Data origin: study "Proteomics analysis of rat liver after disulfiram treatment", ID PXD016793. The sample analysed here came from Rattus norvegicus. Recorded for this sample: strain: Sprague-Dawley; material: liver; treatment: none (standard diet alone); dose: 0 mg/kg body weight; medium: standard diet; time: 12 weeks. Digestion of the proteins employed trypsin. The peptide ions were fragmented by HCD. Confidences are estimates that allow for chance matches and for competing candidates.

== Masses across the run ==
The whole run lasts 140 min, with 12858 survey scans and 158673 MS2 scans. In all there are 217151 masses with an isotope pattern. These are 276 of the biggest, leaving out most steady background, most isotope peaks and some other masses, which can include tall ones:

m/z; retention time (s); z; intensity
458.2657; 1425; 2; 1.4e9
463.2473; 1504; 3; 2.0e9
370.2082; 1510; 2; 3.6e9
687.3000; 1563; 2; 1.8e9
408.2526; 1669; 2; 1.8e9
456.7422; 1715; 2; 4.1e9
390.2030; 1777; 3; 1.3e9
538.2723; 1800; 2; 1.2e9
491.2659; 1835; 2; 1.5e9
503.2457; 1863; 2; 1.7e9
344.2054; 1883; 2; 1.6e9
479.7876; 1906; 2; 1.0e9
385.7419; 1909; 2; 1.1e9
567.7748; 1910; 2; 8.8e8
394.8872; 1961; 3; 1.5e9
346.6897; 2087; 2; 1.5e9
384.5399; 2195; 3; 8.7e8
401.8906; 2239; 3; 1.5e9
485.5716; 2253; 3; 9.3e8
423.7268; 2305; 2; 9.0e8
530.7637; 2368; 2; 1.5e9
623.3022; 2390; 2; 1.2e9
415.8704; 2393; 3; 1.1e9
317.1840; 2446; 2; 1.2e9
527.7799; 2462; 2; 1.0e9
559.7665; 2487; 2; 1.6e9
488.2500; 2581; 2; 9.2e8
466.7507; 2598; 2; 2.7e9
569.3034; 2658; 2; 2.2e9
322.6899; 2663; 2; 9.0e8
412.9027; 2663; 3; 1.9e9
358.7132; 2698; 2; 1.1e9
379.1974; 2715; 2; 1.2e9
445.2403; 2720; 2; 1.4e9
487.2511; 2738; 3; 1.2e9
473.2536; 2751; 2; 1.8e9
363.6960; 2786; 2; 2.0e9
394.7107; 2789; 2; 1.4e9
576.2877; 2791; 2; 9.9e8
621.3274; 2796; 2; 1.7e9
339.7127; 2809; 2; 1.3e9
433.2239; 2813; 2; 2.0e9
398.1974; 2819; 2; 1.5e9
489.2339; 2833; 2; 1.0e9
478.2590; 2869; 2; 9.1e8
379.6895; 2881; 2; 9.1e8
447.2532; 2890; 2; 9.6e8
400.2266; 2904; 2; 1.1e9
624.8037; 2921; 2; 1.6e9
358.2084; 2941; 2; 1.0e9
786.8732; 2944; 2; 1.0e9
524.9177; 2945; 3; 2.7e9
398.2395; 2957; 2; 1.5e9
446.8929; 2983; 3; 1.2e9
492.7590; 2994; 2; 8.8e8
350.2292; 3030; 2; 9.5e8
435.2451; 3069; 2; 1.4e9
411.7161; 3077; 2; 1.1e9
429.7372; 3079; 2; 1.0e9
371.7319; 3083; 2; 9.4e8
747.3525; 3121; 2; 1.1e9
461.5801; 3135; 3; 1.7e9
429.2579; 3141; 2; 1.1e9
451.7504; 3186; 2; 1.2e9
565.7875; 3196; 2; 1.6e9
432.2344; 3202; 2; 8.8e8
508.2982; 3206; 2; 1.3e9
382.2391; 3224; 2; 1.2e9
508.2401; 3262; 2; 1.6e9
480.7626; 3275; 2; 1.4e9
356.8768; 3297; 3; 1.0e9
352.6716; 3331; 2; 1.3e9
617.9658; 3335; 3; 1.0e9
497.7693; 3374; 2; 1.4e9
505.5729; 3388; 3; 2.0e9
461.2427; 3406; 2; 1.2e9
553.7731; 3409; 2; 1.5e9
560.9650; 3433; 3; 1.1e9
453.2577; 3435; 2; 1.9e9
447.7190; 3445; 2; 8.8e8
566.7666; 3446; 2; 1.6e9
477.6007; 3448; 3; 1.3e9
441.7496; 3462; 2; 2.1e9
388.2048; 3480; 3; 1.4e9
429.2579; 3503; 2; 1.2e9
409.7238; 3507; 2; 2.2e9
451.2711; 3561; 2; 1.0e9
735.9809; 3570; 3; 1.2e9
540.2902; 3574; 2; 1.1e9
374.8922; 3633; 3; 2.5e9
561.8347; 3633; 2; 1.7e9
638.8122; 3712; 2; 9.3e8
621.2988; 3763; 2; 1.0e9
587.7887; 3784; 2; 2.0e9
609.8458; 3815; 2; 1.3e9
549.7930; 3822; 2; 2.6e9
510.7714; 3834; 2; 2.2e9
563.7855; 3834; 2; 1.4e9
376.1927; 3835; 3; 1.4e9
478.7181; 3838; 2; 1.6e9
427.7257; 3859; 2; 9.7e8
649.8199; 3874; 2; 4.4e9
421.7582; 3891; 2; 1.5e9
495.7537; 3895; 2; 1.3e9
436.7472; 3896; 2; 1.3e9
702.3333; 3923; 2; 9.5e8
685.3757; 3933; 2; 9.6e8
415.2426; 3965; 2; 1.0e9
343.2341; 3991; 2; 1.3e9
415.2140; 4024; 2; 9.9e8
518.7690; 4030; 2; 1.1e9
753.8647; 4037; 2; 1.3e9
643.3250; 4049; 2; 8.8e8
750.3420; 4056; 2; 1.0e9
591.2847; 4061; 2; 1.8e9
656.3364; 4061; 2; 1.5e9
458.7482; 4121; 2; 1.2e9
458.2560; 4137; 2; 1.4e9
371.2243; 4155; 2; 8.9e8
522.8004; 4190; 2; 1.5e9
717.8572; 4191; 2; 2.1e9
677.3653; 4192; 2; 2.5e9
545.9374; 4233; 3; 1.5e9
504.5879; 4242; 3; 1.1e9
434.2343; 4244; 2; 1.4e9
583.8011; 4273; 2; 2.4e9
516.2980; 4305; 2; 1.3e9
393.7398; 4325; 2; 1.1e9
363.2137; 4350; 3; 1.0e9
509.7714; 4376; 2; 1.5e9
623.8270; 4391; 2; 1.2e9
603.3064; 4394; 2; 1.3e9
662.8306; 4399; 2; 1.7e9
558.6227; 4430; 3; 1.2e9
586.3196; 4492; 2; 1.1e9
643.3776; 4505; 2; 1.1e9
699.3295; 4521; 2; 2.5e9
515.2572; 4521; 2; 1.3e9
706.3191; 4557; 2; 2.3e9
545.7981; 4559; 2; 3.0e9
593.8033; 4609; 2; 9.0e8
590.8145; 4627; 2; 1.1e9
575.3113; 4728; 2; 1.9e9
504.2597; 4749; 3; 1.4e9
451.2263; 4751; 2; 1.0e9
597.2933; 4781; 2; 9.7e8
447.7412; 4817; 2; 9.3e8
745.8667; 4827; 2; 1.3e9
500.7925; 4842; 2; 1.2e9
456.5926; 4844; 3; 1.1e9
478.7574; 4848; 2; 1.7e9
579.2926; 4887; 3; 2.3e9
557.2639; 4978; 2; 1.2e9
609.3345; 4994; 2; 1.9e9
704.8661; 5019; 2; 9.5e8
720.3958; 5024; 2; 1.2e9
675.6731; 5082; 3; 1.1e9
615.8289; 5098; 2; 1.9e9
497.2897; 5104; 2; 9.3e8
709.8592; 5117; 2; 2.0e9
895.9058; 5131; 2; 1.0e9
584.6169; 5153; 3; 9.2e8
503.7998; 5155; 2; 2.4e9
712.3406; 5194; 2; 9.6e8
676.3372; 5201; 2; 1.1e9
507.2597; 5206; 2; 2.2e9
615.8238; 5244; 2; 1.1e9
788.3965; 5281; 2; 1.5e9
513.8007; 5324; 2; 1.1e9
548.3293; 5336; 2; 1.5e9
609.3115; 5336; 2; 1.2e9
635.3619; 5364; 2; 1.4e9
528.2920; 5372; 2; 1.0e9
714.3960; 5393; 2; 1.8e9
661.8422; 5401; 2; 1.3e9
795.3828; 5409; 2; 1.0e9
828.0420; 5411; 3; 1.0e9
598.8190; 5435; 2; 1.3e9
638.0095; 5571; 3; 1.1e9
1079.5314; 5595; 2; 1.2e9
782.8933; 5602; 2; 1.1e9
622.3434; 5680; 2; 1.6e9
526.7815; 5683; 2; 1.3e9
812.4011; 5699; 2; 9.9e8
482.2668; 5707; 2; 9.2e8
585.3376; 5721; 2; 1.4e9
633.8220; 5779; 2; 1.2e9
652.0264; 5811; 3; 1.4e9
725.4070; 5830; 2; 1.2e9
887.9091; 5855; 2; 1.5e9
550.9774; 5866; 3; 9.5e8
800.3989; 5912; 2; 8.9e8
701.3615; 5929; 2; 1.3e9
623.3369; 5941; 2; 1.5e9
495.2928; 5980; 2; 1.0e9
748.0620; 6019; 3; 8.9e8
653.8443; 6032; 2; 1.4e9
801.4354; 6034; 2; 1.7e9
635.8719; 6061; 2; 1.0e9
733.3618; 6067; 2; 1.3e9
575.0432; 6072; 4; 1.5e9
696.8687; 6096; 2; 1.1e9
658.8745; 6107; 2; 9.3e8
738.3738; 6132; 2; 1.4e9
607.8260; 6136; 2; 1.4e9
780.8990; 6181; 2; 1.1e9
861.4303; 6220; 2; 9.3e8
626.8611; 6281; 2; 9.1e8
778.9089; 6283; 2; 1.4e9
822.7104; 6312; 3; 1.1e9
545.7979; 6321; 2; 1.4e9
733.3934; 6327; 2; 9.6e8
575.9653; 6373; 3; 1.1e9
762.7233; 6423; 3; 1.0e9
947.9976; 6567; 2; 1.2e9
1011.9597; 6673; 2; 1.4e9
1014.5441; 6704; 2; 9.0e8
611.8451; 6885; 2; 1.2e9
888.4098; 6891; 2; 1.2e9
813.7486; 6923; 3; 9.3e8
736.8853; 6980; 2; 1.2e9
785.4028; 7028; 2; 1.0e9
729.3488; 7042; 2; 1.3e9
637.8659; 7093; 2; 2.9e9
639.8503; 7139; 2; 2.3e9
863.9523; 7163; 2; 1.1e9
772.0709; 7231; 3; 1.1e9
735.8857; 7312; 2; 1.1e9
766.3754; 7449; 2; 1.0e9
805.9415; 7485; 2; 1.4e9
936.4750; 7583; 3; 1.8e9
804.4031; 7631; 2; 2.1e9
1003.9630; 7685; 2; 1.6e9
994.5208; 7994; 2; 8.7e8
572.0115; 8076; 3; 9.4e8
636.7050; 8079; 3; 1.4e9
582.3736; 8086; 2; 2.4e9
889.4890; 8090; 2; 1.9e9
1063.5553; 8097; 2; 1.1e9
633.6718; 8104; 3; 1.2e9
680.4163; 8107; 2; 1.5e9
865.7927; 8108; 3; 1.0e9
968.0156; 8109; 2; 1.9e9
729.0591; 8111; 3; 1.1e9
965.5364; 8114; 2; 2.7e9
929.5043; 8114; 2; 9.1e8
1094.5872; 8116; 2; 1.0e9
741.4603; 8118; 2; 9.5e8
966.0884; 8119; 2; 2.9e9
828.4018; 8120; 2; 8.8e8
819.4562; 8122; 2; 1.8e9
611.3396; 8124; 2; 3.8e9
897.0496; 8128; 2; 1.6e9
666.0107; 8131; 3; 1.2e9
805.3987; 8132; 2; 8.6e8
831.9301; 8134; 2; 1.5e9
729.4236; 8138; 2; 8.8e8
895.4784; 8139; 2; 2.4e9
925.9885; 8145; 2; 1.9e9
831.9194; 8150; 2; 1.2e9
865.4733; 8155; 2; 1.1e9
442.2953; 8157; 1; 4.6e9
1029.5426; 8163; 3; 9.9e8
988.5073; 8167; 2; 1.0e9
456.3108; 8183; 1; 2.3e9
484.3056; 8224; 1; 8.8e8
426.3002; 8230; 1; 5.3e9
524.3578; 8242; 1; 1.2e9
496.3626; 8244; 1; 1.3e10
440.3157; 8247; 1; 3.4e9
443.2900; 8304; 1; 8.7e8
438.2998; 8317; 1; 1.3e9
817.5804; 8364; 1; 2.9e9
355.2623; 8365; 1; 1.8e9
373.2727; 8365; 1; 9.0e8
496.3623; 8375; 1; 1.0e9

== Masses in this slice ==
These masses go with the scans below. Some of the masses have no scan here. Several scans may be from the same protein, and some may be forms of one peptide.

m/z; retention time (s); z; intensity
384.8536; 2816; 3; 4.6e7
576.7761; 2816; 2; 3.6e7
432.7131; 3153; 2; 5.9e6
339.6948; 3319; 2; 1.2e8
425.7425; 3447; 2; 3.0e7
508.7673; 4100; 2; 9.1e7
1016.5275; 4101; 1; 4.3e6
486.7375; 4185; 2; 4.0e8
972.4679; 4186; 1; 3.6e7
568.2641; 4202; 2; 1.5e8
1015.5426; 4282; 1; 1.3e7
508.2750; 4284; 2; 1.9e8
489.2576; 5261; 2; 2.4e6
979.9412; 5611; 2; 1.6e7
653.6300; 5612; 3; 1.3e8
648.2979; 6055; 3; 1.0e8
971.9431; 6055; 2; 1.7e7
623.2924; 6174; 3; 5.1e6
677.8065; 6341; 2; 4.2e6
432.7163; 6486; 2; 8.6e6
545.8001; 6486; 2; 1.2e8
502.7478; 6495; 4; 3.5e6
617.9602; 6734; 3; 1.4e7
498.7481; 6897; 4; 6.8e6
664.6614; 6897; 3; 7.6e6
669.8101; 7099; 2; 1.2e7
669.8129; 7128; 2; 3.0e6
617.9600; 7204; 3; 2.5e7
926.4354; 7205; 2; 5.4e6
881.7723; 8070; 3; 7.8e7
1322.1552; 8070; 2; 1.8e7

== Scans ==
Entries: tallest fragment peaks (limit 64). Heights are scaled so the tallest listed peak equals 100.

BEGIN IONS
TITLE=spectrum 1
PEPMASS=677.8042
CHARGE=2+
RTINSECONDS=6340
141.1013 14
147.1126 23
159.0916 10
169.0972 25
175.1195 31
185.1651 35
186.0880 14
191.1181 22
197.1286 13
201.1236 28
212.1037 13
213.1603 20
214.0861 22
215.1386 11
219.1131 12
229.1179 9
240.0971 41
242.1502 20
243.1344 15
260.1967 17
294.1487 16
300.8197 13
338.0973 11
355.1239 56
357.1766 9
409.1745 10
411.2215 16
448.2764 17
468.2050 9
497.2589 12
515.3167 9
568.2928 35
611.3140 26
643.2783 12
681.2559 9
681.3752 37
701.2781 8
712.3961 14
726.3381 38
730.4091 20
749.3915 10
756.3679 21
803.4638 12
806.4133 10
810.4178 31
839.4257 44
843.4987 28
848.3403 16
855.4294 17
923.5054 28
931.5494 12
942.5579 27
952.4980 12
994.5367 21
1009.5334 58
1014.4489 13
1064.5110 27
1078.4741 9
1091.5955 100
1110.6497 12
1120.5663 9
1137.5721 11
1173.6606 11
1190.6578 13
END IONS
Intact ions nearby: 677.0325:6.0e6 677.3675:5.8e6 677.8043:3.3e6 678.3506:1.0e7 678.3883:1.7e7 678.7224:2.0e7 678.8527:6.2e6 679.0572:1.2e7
Likeliest peptide: VLFM(ox)FYEDM(ox)K
Confidence: very likely
Other candidates: n/a
Interpreted peaks: y1 at 147.1126; y2 at 294.1487; y3 at 409.1745; y5 at 701.2781; y6 at 848.3403; b2 at 213.1603; a2 at 185.1651
Probable co-eluting peptide: KISSVQSIVPALEIANAHR [z=3] - y1 at 175.1195; y4 at 497.2589; b5 at 515.3167; y5 at 568.2928; y6 at 681.3752; b7 at 730.4091; y7 at 810.4178; y8 at 923.5054; b9 at 942.5579; y9 at 994.5367; y10 at 1091.5955; b11 at 1110.6497; y11 at 1190.6578

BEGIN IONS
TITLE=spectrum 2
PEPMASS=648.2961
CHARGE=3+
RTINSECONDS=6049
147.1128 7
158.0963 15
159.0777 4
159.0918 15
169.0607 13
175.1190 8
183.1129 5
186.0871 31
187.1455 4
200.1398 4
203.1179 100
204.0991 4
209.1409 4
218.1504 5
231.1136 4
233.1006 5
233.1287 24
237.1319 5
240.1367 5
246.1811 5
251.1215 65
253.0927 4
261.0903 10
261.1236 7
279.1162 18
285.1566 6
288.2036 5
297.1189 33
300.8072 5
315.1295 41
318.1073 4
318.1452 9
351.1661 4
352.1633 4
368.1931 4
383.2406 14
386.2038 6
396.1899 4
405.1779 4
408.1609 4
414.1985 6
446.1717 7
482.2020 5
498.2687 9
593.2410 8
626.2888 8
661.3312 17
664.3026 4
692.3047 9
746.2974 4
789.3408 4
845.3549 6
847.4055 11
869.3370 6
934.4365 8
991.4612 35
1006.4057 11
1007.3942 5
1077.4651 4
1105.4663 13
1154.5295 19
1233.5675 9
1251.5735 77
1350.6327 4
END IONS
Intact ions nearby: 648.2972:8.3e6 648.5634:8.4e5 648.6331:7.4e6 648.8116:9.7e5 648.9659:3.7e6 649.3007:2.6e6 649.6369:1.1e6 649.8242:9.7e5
Likeliest peptide: FMEGQVPYGSWYDHVK
Confidence: near certain
Other candidates: n/a
Interpreted peaks: y1 at 147.1128; y2 at 246.1811; y3 at 383.2406; y4 at 498.2687; y5 at 661.3312; y6 at 847.4055; y7 at 934.4365; y8 at 991.4612; y9 at 1154.5295; y10 at 1251.5735; y10++ at 626.2888; y11 at 1350.6327; b2 at 279.1162; b3 at 408.1609; b5 at 593.2410; b6 at 692.3047; y10-H2O at 1233.5675; a2 at 251.1215; internal-GQ at 186.0871; internal-PY-CO at 233.1287; internal-DH at 253.0927; internal-ME at 261.0903; internal-PY at 261.1236; internal-GQV at 285.1566; internal-EGQ-H2O at 297.1189; internal-EGQ at 315.1295; internal-PYG at 318.1452; internal-DHV at 352.1633; internal-PYGS at 405.1779; internal-EGQV at 414.1985; internal-MEGQ at 446.1717; W immonium at 159.0918

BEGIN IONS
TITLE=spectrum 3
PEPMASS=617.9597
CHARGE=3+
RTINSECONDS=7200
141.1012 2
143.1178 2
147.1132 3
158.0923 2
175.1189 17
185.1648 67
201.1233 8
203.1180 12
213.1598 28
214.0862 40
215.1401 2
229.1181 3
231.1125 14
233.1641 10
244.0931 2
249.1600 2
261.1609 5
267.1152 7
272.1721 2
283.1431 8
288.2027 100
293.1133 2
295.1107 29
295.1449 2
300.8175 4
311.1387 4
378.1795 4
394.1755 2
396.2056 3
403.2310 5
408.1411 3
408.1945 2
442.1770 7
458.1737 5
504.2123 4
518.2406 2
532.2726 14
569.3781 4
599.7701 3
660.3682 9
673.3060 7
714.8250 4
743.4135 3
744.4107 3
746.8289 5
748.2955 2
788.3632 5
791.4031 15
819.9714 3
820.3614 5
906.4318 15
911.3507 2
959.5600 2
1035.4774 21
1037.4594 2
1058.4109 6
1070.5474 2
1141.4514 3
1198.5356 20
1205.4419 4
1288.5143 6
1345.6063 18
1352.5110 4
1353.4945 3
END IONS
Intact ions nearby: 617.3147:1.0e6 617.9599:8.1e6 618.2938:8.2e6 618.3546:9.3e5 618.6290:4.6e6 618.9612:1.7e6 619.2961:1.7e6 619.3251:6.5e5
Compared with scan 1, the neutral mass is about 497.26 Da heavier. Recurring here: that scan's b2. Moved by the same mass: that scan's y2 to 791.4031 (y6 here), y3 to 906.4318 (y7 here), y5 to 1198.5356 (y9 here), y6 to 1345.6063 (y10 here).
Likeliest peptide: VLFM(ox)FYEDMKEDIR
Confidence: near certain
Other candidates: n/a
Interpreted peaks: y1 at 175.1189; y2 at 288.2027; y3 at 403.2310; y4 at 532.2726; y5 at 660.3682; y6 at 791.4031; y6++ at 396.2056; y7 at 906.4318; y8 at 1035.4774; y8++ at 518.2406; y9 at 1198.5356; y9++ at 599.7701; y10 at 1345.6063; y10++ at 673.3060; y11++ at 746.8289; y12++ at 820.3614; b2 at 213.1598; y1-NH3 at 158.0923; y11-CH4SO++ at 714.8250; y12-CH4SO++ at 788.3632; a2 at 185.1648; internal-DI-CO at 201.1233; internal-DI at 229.1181; internal-LF-CO at 233.1641; internal-LF at 261.1609; internal-FM(ox)-CO at 267.1152; internal-FY-CO at 283.1431; internal-YE at 293.1133; internal-FM(ox) at 295.1107; internal-FY at 311.1387; internal-YED at 408.1411; internal-LFM(ox) at 408.1945; internal-FM(ox)F at 442.1770; internal-M(ox)FY at 458.1737; internal-EDMK at 504.2123

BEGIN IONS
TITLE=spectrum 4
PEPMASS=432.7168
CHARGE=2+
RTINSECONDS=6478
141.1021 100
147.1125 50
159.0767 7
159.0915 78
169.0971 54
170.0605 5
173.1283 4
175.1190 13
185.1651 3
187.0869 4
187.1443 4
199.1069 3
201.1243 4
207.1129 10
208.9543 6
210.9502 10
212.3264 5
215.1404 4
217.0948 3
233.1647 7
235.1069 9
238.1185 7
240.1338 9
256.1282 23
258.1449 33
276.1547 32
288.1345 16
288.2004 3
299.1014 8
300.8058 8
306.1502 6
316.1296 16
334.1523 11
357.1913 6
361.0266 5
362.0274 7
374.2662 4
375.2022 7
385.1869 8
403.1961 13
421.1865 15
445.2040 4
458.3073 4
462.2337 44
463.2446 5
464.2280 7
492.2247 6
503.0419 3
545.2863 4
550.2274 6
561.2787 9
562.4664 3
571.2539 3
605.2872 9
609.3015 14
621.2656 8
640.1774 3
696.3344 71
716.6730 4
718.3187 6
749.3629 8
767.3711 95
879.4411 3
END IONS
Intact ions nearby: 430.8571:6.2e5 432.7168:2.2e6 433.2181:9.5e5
Likeliest peptide: PASFWEK
Confidence: near certain
Other candidates: n/a
Interpreted peaks: y1 at 147.1125; y2 at 276.1547; y3 at 462.2337; y4 at 609.3015; y5 at 696.3344; y6 at 767.3711; b2 at 169.0971; b3 at 256.1282; b4 at 403.1961; b6 at 718.3187; y2-H2O at 258.1449; y3-NH3 at 445.2040; y6-H2O at 749.3629; b3-H2O at 238.1185; b4-H2O at 385.1869; a2 at 141.1021; a4 at 375.2022; internal-AS at 159.0767; internal-SF-CO at 207.1129; internal-SF-H2O at 217.0948; internal-SF at 235.1069; internal-WE-CO at 288.1345; internal-WE at 316.1296; internal-FW at 334.1523; internal-SFW at 421.1865; internal-ASFW at 492.2247; internal-SFWE at 550.2274; W immonium at 159.0915

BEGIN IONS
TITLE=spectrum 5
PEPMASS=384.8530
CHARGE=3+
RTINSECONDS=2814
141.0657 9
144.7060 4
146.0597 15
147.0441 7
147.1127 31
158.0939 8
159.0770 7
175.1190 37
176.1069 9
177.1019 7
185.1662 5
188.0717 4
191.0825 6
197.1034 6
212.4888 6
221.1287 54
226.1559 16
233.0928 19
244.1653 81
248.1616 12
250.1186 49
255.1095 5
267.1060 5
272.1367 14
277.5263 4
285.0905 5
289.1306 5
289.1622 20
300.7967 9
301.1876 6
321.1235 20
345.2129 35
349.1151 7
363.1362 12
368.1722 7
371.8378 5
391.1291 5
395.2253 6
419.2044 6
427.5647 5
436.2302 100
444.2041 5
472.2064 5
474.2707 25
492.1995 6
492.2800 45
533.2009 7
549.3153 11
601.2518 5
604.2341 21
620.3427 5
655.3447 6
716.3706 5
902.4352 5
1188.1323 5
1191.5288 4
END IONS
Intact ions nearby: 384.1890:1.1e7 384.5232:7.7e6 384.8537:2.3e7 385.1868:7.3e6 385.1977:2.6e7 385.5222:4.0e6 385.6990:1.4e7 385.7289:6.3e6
Likeliest peptide: C(cam)KEDAIFNR
Confidence: near certain
Other candidates: n/a
Interpreted peaks: y1 at 175.1190; y2 at 289.1622; y3 at 436.2302; y4 at 549.3153; y5 at 620.3427; b2 at 289.1306; b4 at 533.2009; b4++ at 267.1060; b5 at 604.2341; y1-NH3 at 158.0939; y2-NH3 at 272.1367; y3-NH3 at 419.2044

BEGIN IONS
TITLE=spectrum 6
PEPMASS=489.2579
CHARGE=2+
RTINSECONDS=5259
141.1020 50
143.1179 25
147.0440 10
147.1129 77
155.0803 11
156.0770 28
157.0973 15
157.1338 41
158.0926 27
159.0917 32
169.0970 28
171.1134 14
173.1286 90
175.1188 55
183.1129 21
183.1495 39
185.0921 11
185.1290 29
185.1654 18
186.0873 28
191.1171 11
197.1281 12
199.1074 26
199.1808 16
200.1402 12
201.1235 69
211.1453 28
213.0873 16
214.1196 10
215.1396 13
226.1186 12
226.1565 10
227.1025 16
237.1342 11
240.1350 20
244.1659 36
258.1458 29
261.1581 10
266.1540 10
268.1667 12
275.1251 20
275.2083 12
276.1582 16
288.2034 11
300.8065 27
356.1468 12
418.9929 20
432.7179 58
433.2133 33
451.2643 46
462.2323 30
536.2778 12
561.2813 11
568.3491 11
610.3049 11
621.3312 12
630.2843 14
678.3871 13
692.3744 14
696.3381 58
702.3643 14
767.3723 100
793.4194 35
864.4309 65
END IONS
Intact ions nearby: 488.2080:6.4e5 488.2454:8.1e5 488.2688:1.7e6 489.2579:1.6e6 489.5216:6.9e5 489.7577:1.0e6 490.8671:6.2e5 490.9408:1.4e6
Relative to scan 4, this peptide measures about 113.08 Da heavier. Recurring here: scan 4's y1, y2, y3, y5 and y6.
Likeliest peptide: LPASFWEK
Confidence: near certain
Other candidates: n/a
Interpreted peaks: y1 at 147.1129; y2 at 276.1582; y3 at 462.2323; y5 at 696.3381; y6 at 767.3723; y7 at 864.4309; y7++ at 432.7179; b2 at 211.1453; b6 at 702.3643; y2-H2O at 258.1458; a2 at 183.1495; W immonium at 159.0917

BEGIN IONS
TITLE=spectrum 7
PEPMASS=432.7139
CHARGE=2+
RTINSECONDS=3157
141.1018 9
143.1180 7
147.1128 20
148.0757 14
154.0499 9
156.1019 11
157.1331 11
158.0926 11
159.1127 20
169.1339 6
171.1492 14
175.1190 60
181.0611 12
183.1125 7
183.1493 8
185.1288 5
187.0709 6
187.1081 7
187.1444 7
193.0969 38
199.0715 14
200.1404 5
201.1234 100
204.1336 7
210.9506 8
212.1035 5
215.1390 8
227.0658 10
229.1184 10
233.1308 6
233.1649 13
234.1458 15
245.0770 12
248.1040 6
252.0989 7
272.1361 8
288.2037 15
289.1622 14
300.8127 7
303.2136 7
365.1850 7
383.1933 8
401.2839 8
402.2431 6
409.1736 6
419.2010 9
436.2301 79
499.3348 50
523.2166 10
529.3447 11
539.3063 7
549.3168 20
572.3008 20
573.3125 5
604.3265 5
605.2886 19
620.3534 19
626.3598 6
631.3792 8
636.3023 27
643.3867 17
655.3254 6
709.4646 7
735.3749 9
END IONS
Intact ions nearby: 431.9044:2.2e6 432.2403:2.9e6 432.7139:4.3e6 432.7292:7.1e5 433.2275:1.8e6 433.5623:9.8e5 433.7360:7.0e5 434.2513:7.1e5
Compared with scan 5, this peptide measures about 288.12 Da lighter. The peaks in common include that scan's y1, y2, y3, y4 and y5. Shifted by that mass: scan 5's b4 to 245.0770 (b2 here).
Likeliest peptide: EDAIFNR
Confidence: near certain
Other candidates: n/a
Interpreted peaks: y1 at 175.1190; y2 at 289.1622; y3 at 436.2301; y4 at 549.3168; y5 at 620.3534; y6 at 735.3749; b2 at 245.0770; y1-NH3 at 158.0926; y2-NH3 at 272.1361; y3-NH3 at 419.2010; b2-H2O at 227.0658

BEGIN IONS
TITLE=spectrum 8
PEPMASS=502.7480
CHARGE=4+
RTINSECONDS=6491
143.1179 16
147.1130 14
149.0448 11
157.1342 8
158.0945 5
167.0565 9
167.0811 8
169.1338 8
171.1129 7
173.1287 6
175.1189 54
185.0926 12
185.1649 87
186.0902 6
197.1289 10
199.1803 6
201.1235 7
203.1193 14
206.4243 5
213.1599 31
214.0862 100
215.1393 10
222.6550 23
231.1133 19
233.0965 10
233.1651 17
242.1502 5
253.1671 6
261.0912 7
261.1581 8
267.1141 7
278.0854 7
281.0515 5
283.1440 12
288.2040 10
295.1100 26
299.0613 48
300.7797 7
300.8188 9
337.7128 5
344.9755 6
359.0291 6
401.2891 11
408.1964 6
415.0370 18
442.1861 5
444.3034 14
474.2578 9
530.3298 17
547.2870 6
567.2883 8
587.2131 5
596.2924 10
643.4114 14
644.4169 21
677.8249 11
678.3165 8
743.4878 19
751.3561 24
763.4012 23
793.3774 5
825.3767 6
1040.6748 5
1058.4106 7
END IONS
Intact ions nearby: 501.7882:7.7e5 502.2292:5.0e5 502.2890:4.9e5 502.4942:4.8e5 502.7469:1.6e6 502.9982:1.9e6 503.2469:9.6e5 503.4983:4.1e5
Relative to scan 3, the neutral mass is about 156.11 Da heavier. Shared peaks include scan 3's b2 and y1. Shifted by that mass, divided by the ion's charge: scan 3's y2 to 444.3034 (y3 here), y6++ to 474.2578 (y7++ here), y8++ to 596.2924 (y9++ here), y9++ to 677.8249 (y10++ here), y10++ to 751.3561 (y11++ here).
Likeliest peptide: VLFM(ox)FYEDMKEDIRR
Confidence: near certain
Other candidates: n/a
Interpreted peaks: y1 at 175.1189; y3 at 444.3034; y3++ at 222.6550; y7++ at 474.2578; y9++ at 596.2924; y10++ at 677.8249; y11++ at 751.3561; b2 at 213.1599; y1-NH3 at 158.0945; a2 at 185.1649; internal-LFM(ox) at 408.1964; internal-M(ox)FYE at 587.2131

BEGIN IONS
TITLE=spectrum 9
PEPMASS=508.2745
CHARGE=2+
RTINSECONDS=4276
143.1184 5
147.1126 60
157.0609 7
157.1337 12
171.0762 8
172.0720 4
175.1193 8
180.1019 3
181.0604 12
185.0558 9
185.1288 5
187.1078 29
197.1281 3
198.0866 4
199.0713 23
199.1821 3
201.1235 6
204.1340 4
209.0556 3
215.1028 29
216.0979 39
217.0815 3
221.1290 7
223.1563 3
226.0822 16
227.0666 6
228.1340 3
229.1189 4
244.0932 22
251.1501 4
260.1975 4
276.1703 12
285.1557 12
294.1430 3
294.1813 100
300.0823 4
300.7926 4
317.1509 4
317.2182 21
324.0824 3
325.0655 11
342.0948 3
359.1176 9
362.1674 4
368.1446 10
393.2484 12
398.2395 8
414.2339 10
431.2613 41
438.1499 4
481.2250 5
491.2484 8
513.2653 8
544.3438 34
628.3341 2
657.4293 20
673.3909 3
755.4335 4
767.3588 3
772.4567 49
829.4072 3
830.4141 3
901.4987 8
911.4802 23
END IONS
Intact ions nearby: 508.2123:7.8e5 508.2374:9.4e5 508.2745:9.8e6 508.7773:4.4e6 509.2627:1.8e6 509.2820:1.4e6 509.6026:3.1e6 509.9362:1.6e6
Likeliest peptide: NEDLINGIK
Confidence: near certain
Other candidates: n/a
Interpreted peaks: y1 at 147.1126; y2 at 260.1975; y3 at 317.2182; y4 at 431.2613; y5 at 544.3438; y6 at 657.4293; y7 at 772.4567; y8 at 901.4987; b2 at 244.0932; b3 at 359.1176; y4-NH3 at 414.2339; y7-NH3 at 755.4335; b2-H2O at 226.0822; b2-NH3 at 227.0666; b3-NH3 at 342.0948; a2 at 216.0979; internal-NG at 172.0720; internal-DL-CO at 201.1235; internal-IN at 228.1340; internal-DL at 229.1189; internal-ING at 285.1557; internal-LING at 398.2395

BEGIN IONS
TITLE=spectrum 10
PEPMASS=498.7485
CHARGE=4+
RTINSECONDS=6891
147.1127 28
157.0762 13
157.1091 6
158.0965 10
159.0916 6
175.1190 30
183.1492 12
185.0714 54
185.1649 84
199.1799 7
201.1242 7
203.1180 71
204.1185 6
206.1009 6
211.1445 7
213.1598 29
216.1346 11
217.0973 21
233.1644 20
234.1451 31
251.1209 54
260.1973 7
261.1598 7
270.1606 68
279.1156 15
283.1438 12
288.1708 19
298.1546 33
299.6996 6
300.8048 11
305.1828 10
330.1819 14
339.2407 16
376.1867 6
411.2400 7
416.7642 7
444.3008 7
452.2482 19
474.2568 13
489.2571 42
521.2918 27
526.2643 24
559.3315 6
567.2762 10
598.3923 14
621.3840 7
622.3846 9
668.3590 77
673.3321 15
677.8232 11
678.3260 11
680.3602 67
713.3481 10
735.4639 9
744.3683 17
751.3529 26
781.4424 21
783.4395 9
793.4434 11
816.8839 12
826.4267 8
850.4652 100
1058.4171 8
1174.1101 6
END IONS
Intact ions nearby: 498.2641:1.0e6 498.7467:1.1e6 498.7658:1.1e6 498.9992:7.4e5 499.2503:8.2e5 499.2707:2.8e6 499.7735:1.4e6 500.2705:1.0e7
Against scan 8, the neutral mass is about 16.00 Da lighter. The peaks in common include that scan's b2, y1, y3, y7++, y10++ and y11++.
Likeliest peptide: VLFMFYEDMKEDIRR
Confidence: near certain
Other candidates: n/a
Interpreted peaks: y1 at 175.1190; y3 at 444.3008; y4 at 559.3315; y7++ at 474.2568; y10++ at 677.8232; y11++ at 751.3529; y12++ at 816.8839; b2 at 213.1598; y1-H2O at 157.1091; a2 at 185.1649; y10++ isotope at 678.3260

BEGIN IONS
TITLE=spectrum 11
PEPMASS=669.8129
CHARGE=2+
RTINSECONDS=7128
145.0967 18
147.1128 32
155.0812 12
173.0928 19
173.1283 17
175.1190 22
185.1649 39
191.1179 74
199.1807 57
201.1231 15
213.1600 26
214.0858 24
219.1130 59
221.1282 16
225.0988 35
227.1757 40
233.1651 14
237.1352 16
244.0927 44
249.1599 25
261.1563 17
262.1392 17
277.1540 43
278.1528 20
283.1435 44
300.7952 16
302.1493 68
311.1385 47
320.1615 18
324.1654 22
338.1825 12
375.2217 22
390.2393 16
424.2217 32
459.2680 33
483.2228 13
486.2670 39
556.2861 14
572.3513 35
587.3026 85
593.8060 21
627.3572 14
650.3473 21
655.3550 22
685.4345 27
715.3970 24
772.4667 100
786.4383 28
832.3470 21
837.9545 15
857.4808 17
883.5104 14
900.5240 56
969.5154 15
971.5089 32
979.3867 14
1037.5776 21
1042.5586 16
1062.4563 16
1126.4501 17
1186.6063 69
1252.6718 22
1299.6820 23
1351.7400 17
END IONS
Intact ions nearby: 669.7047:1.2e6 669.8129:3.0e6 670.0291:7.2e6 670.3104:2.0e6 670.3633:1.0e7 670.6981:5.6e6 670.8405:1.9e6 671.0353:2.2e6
Relative to scan 1, this peptide measures about 15.98 Da lighter. The peaks in common include that scan's b2 and y1. Moved by the same mass: that scan's y6 to 832.3470.
Likeliest peptide: VLFM(ox)FYEDMK
Confidence: very likely
Other candidates: n/a
Interpreted peaks: y1 at 147.1128; y2 at 278.1528; y6 at 832.3470; y7 at 979.3867; y8 at 1126.4501; b2 at 213.1600; y8-CH4SO at 1062.4563; a2 at 185.1649
Probable co-eluting peptide: ATFYLLIGSANAAKPDLDK [z=3] - b2 at 173.0928; y2 at 262.1392; b3 at 320.1615; y3 at 375.2217; b4 at 483.2228; y5 at 587.3026; y6 at 715.3970; y7 at 786.4383; y9 at 971.5089; y12 at 1186.6063; y13 at 1299.6820

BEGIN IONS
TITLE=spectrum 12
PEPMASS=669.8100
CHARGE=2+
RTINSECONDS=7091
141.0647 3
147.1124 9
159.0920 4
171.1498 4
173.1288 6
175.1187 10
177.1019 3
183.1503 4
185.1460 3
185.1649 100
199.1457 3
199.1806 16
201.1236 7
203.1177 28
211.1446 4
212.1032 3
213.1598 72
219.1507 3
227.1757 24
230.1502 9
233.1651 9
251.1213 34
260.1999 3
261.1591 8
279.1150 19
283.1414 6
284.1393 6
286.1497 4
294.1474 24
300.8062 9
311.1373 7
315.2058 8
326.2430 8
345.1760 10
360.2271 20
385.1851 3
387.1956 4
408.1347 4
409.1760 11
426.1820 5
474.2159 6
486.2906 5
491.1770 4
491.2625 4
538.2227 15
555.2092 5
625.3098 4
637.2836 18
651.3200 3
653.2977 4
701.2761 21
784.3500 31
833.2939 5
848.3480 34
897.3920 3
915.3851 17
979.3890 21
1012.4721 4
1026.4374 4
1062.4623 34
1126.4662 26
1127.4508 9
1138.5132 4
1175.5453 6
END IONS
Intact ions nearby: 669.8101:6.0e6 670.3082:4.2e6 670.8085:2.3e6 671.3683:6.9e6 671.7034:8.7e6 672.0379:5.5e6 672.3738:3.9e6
Same precursor as scan 11. A modification may sit on another residue here, which would move the fragments between the two sites. Shared peaks include scan 11's b2, y1, y7 and y8.
Likeliest peptide: VLFMFYEDM(ox)K
Confidence: near certain
Other candidates: n/a
Interpreted peaks: y1 at 147.1124; y2 at 294.1474; y3 at 409.1760; y4 at 538.2227; y5 at 701.2761; y6 at 848.3480; y7 at 979.3890; y8 at 1126.4662; b2 at 213.1598; b3 at 360.2271; b4 at 491.2625; y2-CH4SO at 230.1502; y3-CH4SO at 345.1760; y4-CH4SO at 474.2159; y5-CH4SO at 637.2836; y6-CH4SO at 784.3500; y7-CH4SO at 915.3851; y8-CH4SO at 1062.4623; y9-CH4SO at 1175.5453; a2 at 185.1649; internal-LF-CO at 233.1651; internal-FM-CO at 251.1213; internal-LF at 261.1591; internal-FM at 279.1150; internal-FY-CO at 283.1414; internal-FY at 311.1373; internal-FMF at 426.1820; internal-FYED at 555.2092

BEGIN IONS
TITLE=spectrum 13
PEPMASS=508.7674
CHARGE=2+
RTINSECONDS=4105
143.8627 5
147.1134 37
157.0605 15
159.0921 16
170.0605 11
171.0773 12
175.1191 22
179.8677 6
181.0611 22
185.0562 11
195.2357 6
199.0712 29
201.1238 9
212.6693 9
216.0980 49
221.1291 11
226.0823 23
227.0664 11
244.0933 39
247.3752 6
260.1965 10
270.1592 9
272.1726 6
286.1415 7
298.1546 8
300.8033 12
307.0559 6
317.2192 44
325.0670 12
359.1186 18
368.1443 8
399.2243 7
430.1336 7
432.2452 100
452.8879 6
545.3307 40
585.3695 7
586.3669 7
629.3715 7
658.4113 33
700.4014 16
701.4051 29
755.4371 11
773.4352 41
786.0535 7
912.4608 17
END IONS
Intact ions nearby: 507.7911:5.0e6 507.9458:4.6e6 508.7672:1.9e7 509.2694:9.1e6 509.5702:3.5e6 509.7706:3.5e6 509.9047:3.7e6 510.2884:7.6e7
Compared with scan 9, the neutral mass is about 0.99 Da heavier. Recurring here: that scan's b2, b3, y1, y2 and y3. Moved by the same mass: that scan's y4 to 432.2452, y5 to 545.3307, y6 to 658.4113, y7 to 773.4352.
Likeliest peptide: NEDLIN(deam)GIK
Confidence: near certain
Other candidates: n/a
Interpreted peaks: y1 at 147.1134; y2 at 260.1965; y3 at 317.2192; y4 at 432.2452; y5 at 545.3307; y6 at 658.4113; y7 at 773.4352; b2 at 244.0933; b3 at 359.1186; y7-H2O at 755.4371; b2-H2O at 226.0823; b2-NH3 at 227.0664; a2 at 216.0980; internal-IN(deam)G at 286.1415; internal-LIN(deam)G at 399.2243

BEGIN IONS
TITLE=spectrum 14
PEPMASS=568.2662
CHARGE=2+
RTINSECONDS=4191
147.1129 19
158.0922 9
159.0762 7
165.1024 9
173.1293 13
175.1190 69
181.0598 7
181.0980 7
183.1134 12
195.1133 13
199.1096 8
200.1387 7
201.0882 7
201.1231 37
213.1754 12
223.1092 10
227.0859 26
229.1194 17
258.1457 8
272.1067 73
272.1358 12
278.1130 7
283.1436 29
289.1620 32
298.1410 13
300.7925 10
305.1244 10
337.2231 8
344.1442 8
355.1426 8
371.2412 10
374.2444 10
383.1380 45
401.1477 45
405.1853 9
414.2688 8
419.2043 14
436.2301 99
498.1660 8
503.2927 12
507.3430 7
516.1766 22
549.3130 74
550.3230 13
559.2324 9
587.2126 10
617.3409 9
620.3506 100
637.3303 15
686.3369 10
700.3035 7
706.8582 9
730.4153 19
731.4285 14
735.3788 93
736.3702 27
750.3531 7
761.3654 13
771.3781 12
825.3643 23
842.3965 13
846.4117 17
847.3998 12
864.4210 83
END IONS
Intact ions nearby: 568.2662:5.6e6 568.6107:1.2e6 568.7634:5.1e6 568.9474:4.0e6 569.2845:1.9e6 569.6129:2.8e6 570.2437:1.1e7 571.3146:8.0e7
Relative to scan 5, the neutral mass is about 17.02 Da lighter. Shared peaks include that scan's y1, y2, y3, y4 and y5. Moved by the same mass: scan 5's b2 to 272.1067, b4 to 516.1766, b5 to 587.2126.
Likeliest peptide: C(pyrocam)KEDAIFNR
Confidence: likely
Other candidates: n/a
Interpreted peaks: y1 at 175.1190; y2 at 289.1620; y3 at 436.2301; y4 at 549.3130; y5 at 620.3506; y6 at 735.3788; y7 at 864.4210; b2 at 272.1067; b3 at 401.1477; b4 at 516.1766; b5 at 587.2126; b6 at 700.3035; y1-NH3 at 158.0922; y2-NH3 at 272.1358; y3-NH3 at 419.2043; y7-H2O at 846.4117; y7-NH3 at 847.3998; b3-H2O at 383.1380; b4-H2O at 498.1660; internal-KE at 258.1457

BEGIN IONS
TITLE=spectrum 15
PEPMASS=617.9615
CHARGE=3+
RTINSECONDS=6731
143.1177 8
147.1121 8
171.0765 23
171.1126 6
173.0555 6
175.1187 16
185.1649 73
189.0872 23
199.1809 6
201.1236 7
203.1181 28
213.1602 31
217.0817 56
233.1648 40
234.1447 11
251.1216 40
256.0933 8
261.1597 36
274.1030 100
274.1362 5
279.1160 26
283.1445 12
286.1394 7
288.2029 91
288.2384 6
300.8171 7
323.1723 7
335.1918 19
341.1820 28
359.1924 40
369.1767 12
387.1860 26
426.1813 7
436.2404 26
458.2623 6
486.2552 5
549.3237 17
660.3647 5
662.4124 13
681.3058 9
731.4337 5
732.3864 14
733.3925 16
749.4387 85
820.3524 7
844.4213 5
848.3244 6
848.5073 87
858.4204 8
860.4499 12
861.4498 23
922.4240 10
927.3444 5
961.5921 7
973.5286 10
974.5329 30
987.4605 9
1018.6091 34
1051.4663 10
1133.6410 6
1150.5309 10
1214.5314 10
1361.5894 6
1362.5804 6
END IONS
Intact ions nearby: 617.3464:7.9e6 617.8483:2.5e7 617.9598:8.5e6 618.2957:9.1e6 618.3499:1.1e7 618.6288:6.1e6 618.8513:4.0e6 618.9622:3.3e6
Same precursor as scan 3, but 8 min earlier. A modification may sit on another residue here, which would move the fragments between the two sites. The peaks in common include scan 3's b2, y1, y2, y5 and y12++.
Likeliest peptide: VLFMFYEDM(ox)KEDIR
Confidence: near certain
Other candidates: n/a
Interpreted peaks: y1 at 175.1187; y2 at 288.2029; y5 at 660.3647; y7 at 922.4240; y8 at 1051.4663; y9 at 1214.5314; y10 at 1361.5894; y10++ at 681.3058; y12++ at 820.3524; b2 at 213.1602; y9-CH4SO at 1150.5309; a2 at 185.1649; internal-FMF at 426.1813
Probable co-eluting peptide: TDGLVSLLTTSK [z=2] - y1 at 147.1121; b2 at 217.0817; y2 at 234.1447; b3 at 274.1030; y3 at 335.1918; b4 at 387.1860; y4 at 436.2404; b5 at 486.2552; y5 at 549.3237; y7 at 749.4387; y8 at 848.5073; y9 at 961.5921; y10 at 1018.6091; y11 at 1133.6410

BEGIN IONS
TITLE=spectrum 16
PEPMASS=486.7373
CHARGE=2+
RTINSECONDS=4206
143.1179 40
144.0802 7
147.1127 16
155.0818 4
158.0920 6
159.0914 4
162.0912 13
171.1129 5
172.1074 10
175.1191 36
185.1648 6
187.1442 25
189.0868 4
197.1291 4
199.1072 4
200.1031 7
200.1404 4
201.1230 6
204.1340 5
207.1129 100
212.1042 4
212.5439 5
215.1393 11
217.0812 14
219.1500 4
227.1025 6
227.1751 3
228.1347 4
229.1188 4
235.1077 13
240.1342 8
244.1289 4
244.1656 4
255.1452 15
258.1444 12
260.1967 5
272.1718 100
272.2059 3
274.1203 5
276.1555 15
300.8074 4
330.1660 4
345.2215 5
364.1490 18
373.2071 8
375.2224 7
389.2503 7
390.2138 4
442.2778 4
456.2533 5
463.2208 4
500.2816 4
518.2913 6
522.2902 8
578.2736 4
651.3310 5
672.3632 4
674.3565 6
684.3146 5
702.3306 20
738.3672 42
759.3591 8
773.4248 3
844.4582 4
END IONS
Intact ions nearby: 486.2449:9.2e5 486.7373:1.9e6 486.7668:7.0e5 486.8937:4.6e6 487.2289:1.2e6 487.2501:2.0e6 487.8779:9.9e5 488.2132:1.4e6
Likeliest peptide: SFSEFVEK
Confidence: near certain
Other candidates: n/a
Interpreted peaks: y1 at 147.1127; y2 at 276.1555; y3 at 375.2224; y4 at 522.2902; y5 at 651.3310; y6 at 738.3672; b2 at 235.1077; y2-H2O at 258.1444; a2 at 207.1129; internal-FSE at 364.1490; internal-SEFV at 463.2208

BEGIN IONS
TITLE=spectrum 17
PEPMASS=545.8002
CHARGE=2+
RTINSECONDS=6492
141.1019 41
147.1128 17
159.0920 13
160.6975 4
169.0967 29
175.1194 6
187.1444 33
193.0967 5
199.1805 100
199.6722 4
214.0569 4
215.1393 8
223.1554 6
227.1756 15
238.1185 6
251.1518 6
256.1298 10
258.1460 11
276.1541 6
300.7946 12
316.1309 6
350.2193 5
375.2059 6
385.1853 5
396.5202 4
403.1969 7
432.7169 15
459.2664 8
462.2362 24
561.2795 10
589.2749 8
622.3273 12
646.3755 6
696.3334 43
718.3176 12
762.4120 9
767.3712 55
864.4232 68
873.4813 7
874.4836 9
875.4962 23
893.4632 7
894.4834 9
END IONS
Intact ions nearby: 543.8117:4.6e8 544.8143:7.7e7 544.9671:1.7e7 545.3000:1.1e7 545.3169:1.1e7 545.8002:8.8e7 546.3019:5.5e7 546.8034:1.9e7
Relative to scan 6, this peptide measures about 113.08 Da heavier. The peaks in common include that scan's y1, y2, y3, y5, y6, y7 and y7++.
Likeliest peptide: LLPASFWEK
Confidence: near certain
Other candidates: n/a
Interpreted peaks: y1 at 147.1128; y2 at 276.1541; y3 at 462.2362; y5 at 696.3334; y6 at 767.3712; y7 at 864.4232; y7++ at 432.7169; b2 at 227.1756; y2-H2O at 258.1460; a2 at 199.1805; internal-PA-CO at 141.1019; internal-PA at 169.0967; internal-PAS-H2O at 238.1185; internal-PAS at 256.1298; internal-WE at 316.1309; internal-PASF at 403.1969; internal-PASFW at 589.2749; internal-PASFWE at 718.3176; W immonium at 159.0920

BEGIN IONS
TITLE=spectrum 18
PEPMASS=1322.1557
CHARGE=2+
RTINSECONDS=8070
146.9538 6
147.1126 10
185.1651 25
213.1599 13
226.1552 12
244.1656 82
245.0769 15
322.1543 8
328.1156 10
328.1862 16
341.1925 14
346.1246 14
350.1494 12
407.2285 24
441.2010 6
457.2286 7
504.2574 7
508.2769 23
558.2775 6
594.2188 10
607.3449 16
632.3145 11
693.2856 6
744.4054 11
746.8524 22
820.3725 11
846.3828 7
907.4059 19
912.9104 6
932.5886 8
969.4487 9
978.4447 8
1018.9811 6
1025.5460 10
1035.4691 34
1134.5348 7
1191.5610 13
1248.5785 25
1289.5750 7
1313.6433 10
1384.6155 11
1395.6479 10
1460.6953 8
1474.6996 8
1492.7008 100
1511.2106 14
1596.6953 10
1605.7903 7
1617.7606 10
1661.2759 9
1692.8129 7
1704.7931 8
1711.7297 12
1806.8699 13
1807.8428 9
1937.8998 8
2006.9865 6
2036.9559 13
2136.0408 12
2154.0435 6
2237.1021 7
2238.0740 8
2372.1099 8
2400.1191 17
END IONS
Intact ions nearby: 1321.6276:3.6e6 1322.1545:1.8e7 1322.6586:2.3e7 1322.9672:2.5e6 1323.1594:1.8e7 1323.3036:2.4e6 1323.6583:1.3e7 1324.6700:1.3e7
Likeliest peptide: YWEDVETFSARPDDLLVVTYPK
Confidence: near certain
Other candidates: n/a
Interpreted peaks: y1 at 147.1126; y2 at 244.1656; y3 at 407.2285; y4 at 508.2769; y5 at 607.3449; y8 at 932.5886; y18++ at 1025.5460; b2 at 350.1494; b4 at 594.2188; b5 at 693.2856; b11 at 1384.6155; b13 at 1596.6953; b14 at 1711.7297; b15++ at 912.9104; b16 at 1937.8998; b16++ at 969.4487; b17 at 2036.9559; b17++ at 1018.9811; b18 at 2136.0408; b20 at 2400.1191; y2-H2O at 226.1552; b20-H2O++ at 1191.5610; a2 at 322.1543; parent-NH3++ at 1313.6433; internal-PDD at 328.1156; internal-PDDL at 441.2010; internal-DDLL at 457.2286

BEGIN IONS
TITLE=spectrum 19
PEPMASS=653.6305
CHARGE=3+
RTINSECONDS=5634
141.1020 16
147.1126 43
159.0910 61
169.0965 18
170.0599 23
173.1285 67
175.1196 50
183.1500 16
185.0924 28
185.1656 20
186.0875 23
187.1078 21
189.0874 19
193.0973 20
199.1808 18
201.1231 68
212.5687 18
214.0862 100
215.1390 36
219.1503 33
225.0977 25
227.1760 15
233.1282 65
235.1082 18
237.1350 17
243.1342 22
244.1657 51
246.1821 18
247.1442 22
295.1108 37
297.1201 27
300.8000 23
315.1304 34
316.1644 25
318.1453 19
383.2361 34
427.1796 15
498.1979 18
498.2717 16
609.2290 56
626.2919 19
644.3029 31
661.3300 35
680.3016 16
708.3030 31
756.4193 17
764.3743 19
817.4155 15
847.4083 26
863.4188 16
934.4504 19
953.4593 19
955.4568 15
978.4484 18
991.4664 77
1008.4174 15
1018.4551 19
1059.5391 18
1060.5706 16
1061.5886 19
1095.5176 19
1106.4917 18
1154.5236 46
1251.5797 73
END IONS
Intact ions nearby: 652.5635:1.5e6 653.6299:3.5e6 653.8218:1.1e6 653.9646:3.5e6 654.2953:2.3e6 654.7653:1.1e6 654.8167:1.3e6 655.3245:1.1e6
Compared with scan 2, the neutral mass is about 16.00 Da heavier. Recurring here: that scan's y4, y5, y6, y7, y8, y9, y10 and y10++. Moved by the same mass: that scan's b2 to 295.1108, b6 to 708.3030.
Likeliest peptide: FM(ox)EGQVPYGSWYDHVK
Confidence: near certain
Other candidates: n/a
Interpreted peaks: y1 at 147.1126; y2 at 246.1821; y3 at 383.2361; y4 at 498.2717; y5 at 661.3300; y6 at 847.4083; y7 at 934.4504; y8 at 991.4664; y9 at 1154.5236; y10 at 1251.5797; y10++ at 626.2919; b2 at 295.1108; b5 at 609.2290; b6 at 708.3030; y5-NH3 at 644.3029; b9-NH3 at 1008.4174; internal-EGQ-H2O at 297.1201; internal-EGQ at 315.1304; internal-PYG at 318.1453; W immonium at 159.0910

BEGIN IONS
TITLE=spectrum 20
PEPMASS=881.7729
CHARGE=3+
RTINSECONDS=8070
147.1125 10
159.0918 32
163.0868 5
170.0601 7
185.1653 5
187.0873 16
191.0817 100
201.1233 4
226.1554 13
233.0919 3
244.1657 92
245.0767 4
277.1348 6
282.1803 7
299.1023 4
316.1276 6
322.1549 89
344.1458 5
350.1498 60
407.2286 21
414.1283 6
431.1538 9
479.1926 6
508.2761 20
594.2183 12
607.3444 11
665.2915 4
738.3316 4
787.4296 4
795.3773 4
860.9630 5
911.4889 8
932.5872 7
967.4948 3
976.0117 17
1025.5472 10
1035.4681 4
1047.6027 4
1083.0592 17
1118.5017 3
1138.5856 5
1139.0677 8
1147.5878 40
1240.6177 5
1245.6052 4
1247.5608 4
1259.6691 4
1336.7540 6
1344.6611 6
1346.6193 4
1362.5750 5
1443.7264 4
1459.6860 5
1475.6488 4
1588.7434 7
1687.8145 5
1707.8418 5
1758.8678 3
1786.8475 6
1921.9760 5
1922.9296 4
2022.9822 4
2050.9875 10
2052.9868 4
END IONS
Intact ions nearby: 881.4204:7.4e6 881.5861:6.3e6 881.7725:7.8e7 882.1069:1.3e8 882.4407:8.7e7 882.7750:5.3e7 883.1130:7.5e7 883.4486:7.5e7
Same neutral mass as scan 18, in a different charge state and at about the same time. The peaks in common include scan 18's b4, y1, y2, y3, y4, y5, y8 and y18++.
Likeliest peptide: YWEDVETFSARPDDLLVVTYPK
Confidence: near certain
Other candidates: n/a
Interpreted peaks: y1 at 147.1125; y2 at 244.1657; y3 at 407.2286; y4 at 508.2761; y5 at 607.3444; y8 at 932.5872; y9 at 1047.6027; y14++ at 787.4296; y15++ at 860.9630; y16++ at 911.4889; y17++ at 976.0117; y18++ at 1025.5472; y19++ at 1083.0592; y20++ at 1147.5878; y21++ at 1240.6177; b2 at 350.1498; b3 at 479.1926; b4 at 594.2183; y2-H2O at 226.1554; y17-NH3++ at 967.4948; y20-NH3++ at 1139.0677; a2 at 322.1549; internal-VT at 201.1233; internal-ED at 245.0767; internal-WE at 316.1276; internal-EDV at 344.1458; internal-WED at 431.1538; W immonium at 159.0918

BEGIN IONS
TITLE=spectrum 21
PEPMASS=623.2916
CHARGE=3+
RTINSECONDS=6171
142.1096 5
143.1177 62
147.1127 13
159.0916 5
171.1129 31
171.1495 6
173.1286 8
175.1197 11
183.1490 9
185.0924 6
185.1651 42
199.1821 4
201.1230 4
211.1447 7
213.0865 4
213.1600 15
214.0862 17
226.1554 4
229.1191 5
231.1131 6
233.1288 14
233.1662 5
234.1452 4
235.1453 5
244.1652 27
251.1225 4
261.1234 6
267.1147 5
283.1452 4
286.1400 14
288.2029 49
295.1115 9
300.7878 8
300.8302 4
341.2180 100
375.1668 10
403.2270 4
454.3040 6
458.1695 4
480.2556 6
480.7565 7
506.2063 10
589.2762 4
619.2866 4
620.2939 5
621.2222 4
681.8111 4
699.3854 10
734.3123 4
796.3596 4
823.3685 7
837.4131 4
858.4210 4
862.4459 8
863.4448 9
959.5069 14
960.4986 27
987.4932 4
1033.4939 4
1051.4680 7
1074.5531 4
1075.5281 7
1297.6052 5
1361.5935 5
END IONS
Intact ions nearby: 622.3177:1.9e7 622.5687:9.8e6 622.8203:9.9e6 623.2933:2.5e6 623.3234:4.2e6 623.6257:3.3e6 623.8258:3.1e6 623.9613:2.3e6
Against scan 15, the neutral mass is about 15.99 Da heavier. Shared peaks include that scan's b2, y1, y2, y8 and y10.
Likeliest peptide: VLFM(ox)FYEDM(ox)KEDIR
Confidence: very likely
Other candidates: n/a
Interpreted peaks: y1 at 175.1197; y2 at 288.2029; y3 at 403.2270; y8 at 1051.4680; y10 at 1361.5935; b2 at 213.1600; y10-CH4SO at 1297.6052; a2 at 185.1651
Probable co-eluting peptide: GLDPYNMLPPK [z=2] - y1 at 147.1127; b2 at 171.1129; y2 at 244.1652; b3 at 286.1400; y3 at 341.2180; y4 at 454.3040; y6 at 699.3854; y7 at 862.4459

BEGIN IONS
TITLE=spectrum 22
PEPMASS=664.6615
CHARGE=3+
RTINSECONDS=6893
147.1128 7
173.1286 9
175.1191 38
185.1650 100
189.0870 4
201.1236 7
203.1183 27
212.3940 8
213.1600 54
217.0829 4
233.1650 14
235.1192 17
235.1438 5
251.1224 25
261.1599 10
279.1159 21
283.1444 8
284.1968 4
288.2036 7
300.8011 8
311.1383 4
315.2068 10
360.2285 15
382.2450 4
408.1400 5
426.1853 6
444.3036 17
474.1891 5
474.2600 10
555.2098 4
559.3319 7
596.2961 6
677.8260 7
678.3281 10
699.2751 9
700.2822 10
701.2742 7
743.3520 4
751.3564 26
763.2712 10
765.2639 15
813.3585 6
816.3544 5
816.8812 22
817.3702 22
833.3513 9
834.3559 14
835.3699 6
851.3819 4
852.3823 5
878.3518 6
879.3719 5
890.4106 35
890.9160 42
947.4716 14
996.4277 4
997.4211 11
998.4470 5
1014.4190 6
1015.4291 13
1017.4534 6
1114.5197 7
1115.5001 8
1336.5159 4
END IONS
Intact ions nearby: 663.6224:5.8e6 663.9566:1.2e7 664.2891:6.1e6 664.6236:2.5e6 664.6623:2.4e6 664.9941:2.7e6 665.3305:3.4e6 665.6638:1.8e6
Same neutral mass as scan 10, in a different charge state and at about the same time. Shared peaks include scan 10's b2, y1, y3, y4, y7++, y10++, y11++ and y12++.
Likeliest peptide: VLFMFYEDMKEDIRR
Confidence: near certain
Other candidates: n/a
Interpreted peaks: y1 at 175.1191; y3 at 444.3036; y4 at 559.3319; y7++ at 474.2600; y9++ at 596.2961; y10++ at 677.8260; y11++ at 751.3564; y12++ at 816.8812; y13++ at 890.4106; b2 at 213.1600; b3 at 360.2285; a2 at 185.1650; internal-LF-CO at 233.1650; internal-FM-CO at 251.1224; internal-LF at 261.1599; internal-FM at 279.1159; internal-FY-CO at 283.1444; internal-FY at 311.1383; internal-YED at 408.1400; internal-FMF at 426.1853; internal-FYED at 555.2098; y10++ isotope at 678.3281; y13++ isotope at 890.9160

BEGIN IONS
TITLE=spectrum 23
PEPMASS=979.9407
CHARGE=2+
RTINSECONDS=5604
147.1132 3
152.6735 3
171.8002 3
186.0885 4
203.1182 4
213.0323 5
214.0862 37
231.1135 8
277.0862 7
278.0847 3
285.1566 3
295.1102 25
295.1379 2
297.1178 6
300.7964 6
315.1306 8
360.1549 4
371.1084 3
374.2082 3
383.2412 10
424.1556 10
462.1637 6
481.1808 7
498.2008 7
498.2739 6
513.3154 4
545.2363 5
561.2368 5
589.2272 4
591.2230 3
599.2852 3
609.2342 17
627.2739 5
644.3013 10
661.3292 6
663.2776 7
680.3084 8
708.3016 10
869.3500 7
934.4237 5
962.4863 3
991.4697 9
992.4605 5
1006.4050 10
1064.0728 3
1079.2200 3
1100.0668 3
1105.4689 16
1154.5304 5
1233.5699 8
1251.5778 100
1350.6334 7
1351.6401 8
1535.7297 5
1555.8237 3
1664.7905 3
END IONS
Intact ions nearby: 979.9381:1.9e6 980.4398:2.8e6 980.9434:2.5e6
The same neutral mass as scan 19, at another charge and at about the same time. The peaks in common include scan 19's b6, y1, y3, y4, y5, y8, y9 and y10.
Likeliest peptide: FM(ox)EGQVPYGSWYDHVK
Confidence: near certain
Other candidates: n/a
Interpreted peaks: y1 at 147.1132; y3 at 383.2412; y4 at 498.2739; y5 at 661.3292; y7 at 934.4237; y8 at 991.4697; y9 at 1154.5304; y10 at 1251.5778; y11 at 1350.6334; y13 at 1535.7297; y14 at 1664.7905; b2 at 295.1102; b3 at 424.1556; b4 at 481.1808; b5 at 609.2342; b6 at 708.3016; y5-NH3 at 644.3013; y10-H2O at 1233.5699; b2-CH4SO at 231.1135; b3-CH4SO at 360.1549; b5-CH4SO at 545.2363; b5-H2O at 591.2230; a6 at 680.3084; internal-GQ at 186.0885; internal-M(ox)E at 277.0862; internal-GQV at 285.1566; internal-EGQ-H2O at 297.1178; internal-EGQ at 315.1306; internal-M(ox)EGQ at 462.1637; y11 isotope at 1351.6401

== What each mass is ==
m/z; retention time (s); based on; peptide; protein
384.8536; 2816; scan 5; C(cam)KEDAIFNR; Sult1e1
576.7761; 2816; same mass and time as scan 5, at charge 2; C(cam)KEDAIFNR; Sult1e1
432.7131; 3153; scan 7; EDAIFNR; Sult1e1
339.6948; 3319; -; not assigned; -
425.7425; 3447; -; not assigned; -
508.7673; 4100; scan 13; NEDLIN(deam)GIK; Sult1e1
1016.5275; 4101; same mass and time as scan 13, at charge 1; NEDLIN(deam)GIK; Sult1e1
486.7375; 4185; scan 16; SFSEFVEK; Sult1e1
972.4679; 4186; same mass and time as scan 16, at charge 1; SFSEFVEK; Sult1e1
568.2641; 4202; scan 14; C(pyrocam)KEDAIFNR (uncertain); Sult1e1, if the peptide is right
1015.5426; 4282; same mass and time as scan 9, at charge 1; NEDLINGIK; Sult1e1
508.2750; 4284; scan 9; NEDLINGIK; Sult1e1
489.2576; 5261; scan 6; LPASFWEK; Sult1e1
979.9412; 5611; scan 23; FM(ox)EGQVPYGSWYDHVK; Sult1e1
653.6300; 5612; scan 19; FM(ox)EGQVPYGSWYDHVK; Sult1e1
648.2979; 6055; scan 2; FMEGQVPYGSWYDHVK; Sult1e1
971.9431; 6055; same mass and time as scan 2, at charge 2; FMEGQVPYGSWYDHVK; Sult1e1
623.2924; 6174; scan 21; VLFM(ox)FYEDM(ox)KEDIR; Sult1e1
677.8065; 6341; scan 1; VLFM(ox)FYEDM(ox)K; Sult1e1
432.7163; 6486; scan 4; PASFWEK; Sult1e1
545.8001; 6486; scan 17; LLPASFWEK; Sult1e1
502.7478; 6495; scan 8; VLFM(ox)FYEDMKEDIRR; Sult1e1
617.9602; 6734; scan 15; VLFMFYEDM(ox)KEDIR; Sult1e1
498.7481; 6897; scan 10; VLFMFYEDMKEDIRR; Sult1e1
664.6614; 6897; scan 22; VLFMFYEDMKEDIRR; Sult1e1
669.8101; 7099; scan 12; VLFMFYEDM(ox)K; Sult1e1
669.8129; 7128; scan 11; VLFM(ox)FYEDMK; Sult1e1
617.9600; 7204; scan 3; VLFM(ox)FYEDMKEDIR; Sult1e1
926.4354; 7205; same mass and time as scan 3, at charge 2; VLFM(ox)FYEDMKEDIR; Sult1e1
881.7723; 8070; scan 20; YWEDVETFSARPDDLLVVTYPK; Sult1e1
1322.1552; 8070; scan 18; YWEDVETFSARPDDLLVVTYPK; Sult1e1

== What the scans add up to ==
- Scans 1, 2, 3, 4, 5, 6, 7, 8, 9, 10, 11, 12, 13, 15, 16, 17, 18, 19, 20, 21, 22 and 23: 12 peptides of Sulfotransferase 1E1 (Sult1e1, P52844). These scans cover residues 27-48, 70-78, 86-94, 113-121, 154-177 and 188-202 of its 295 residues. Scan 14 may belong here too.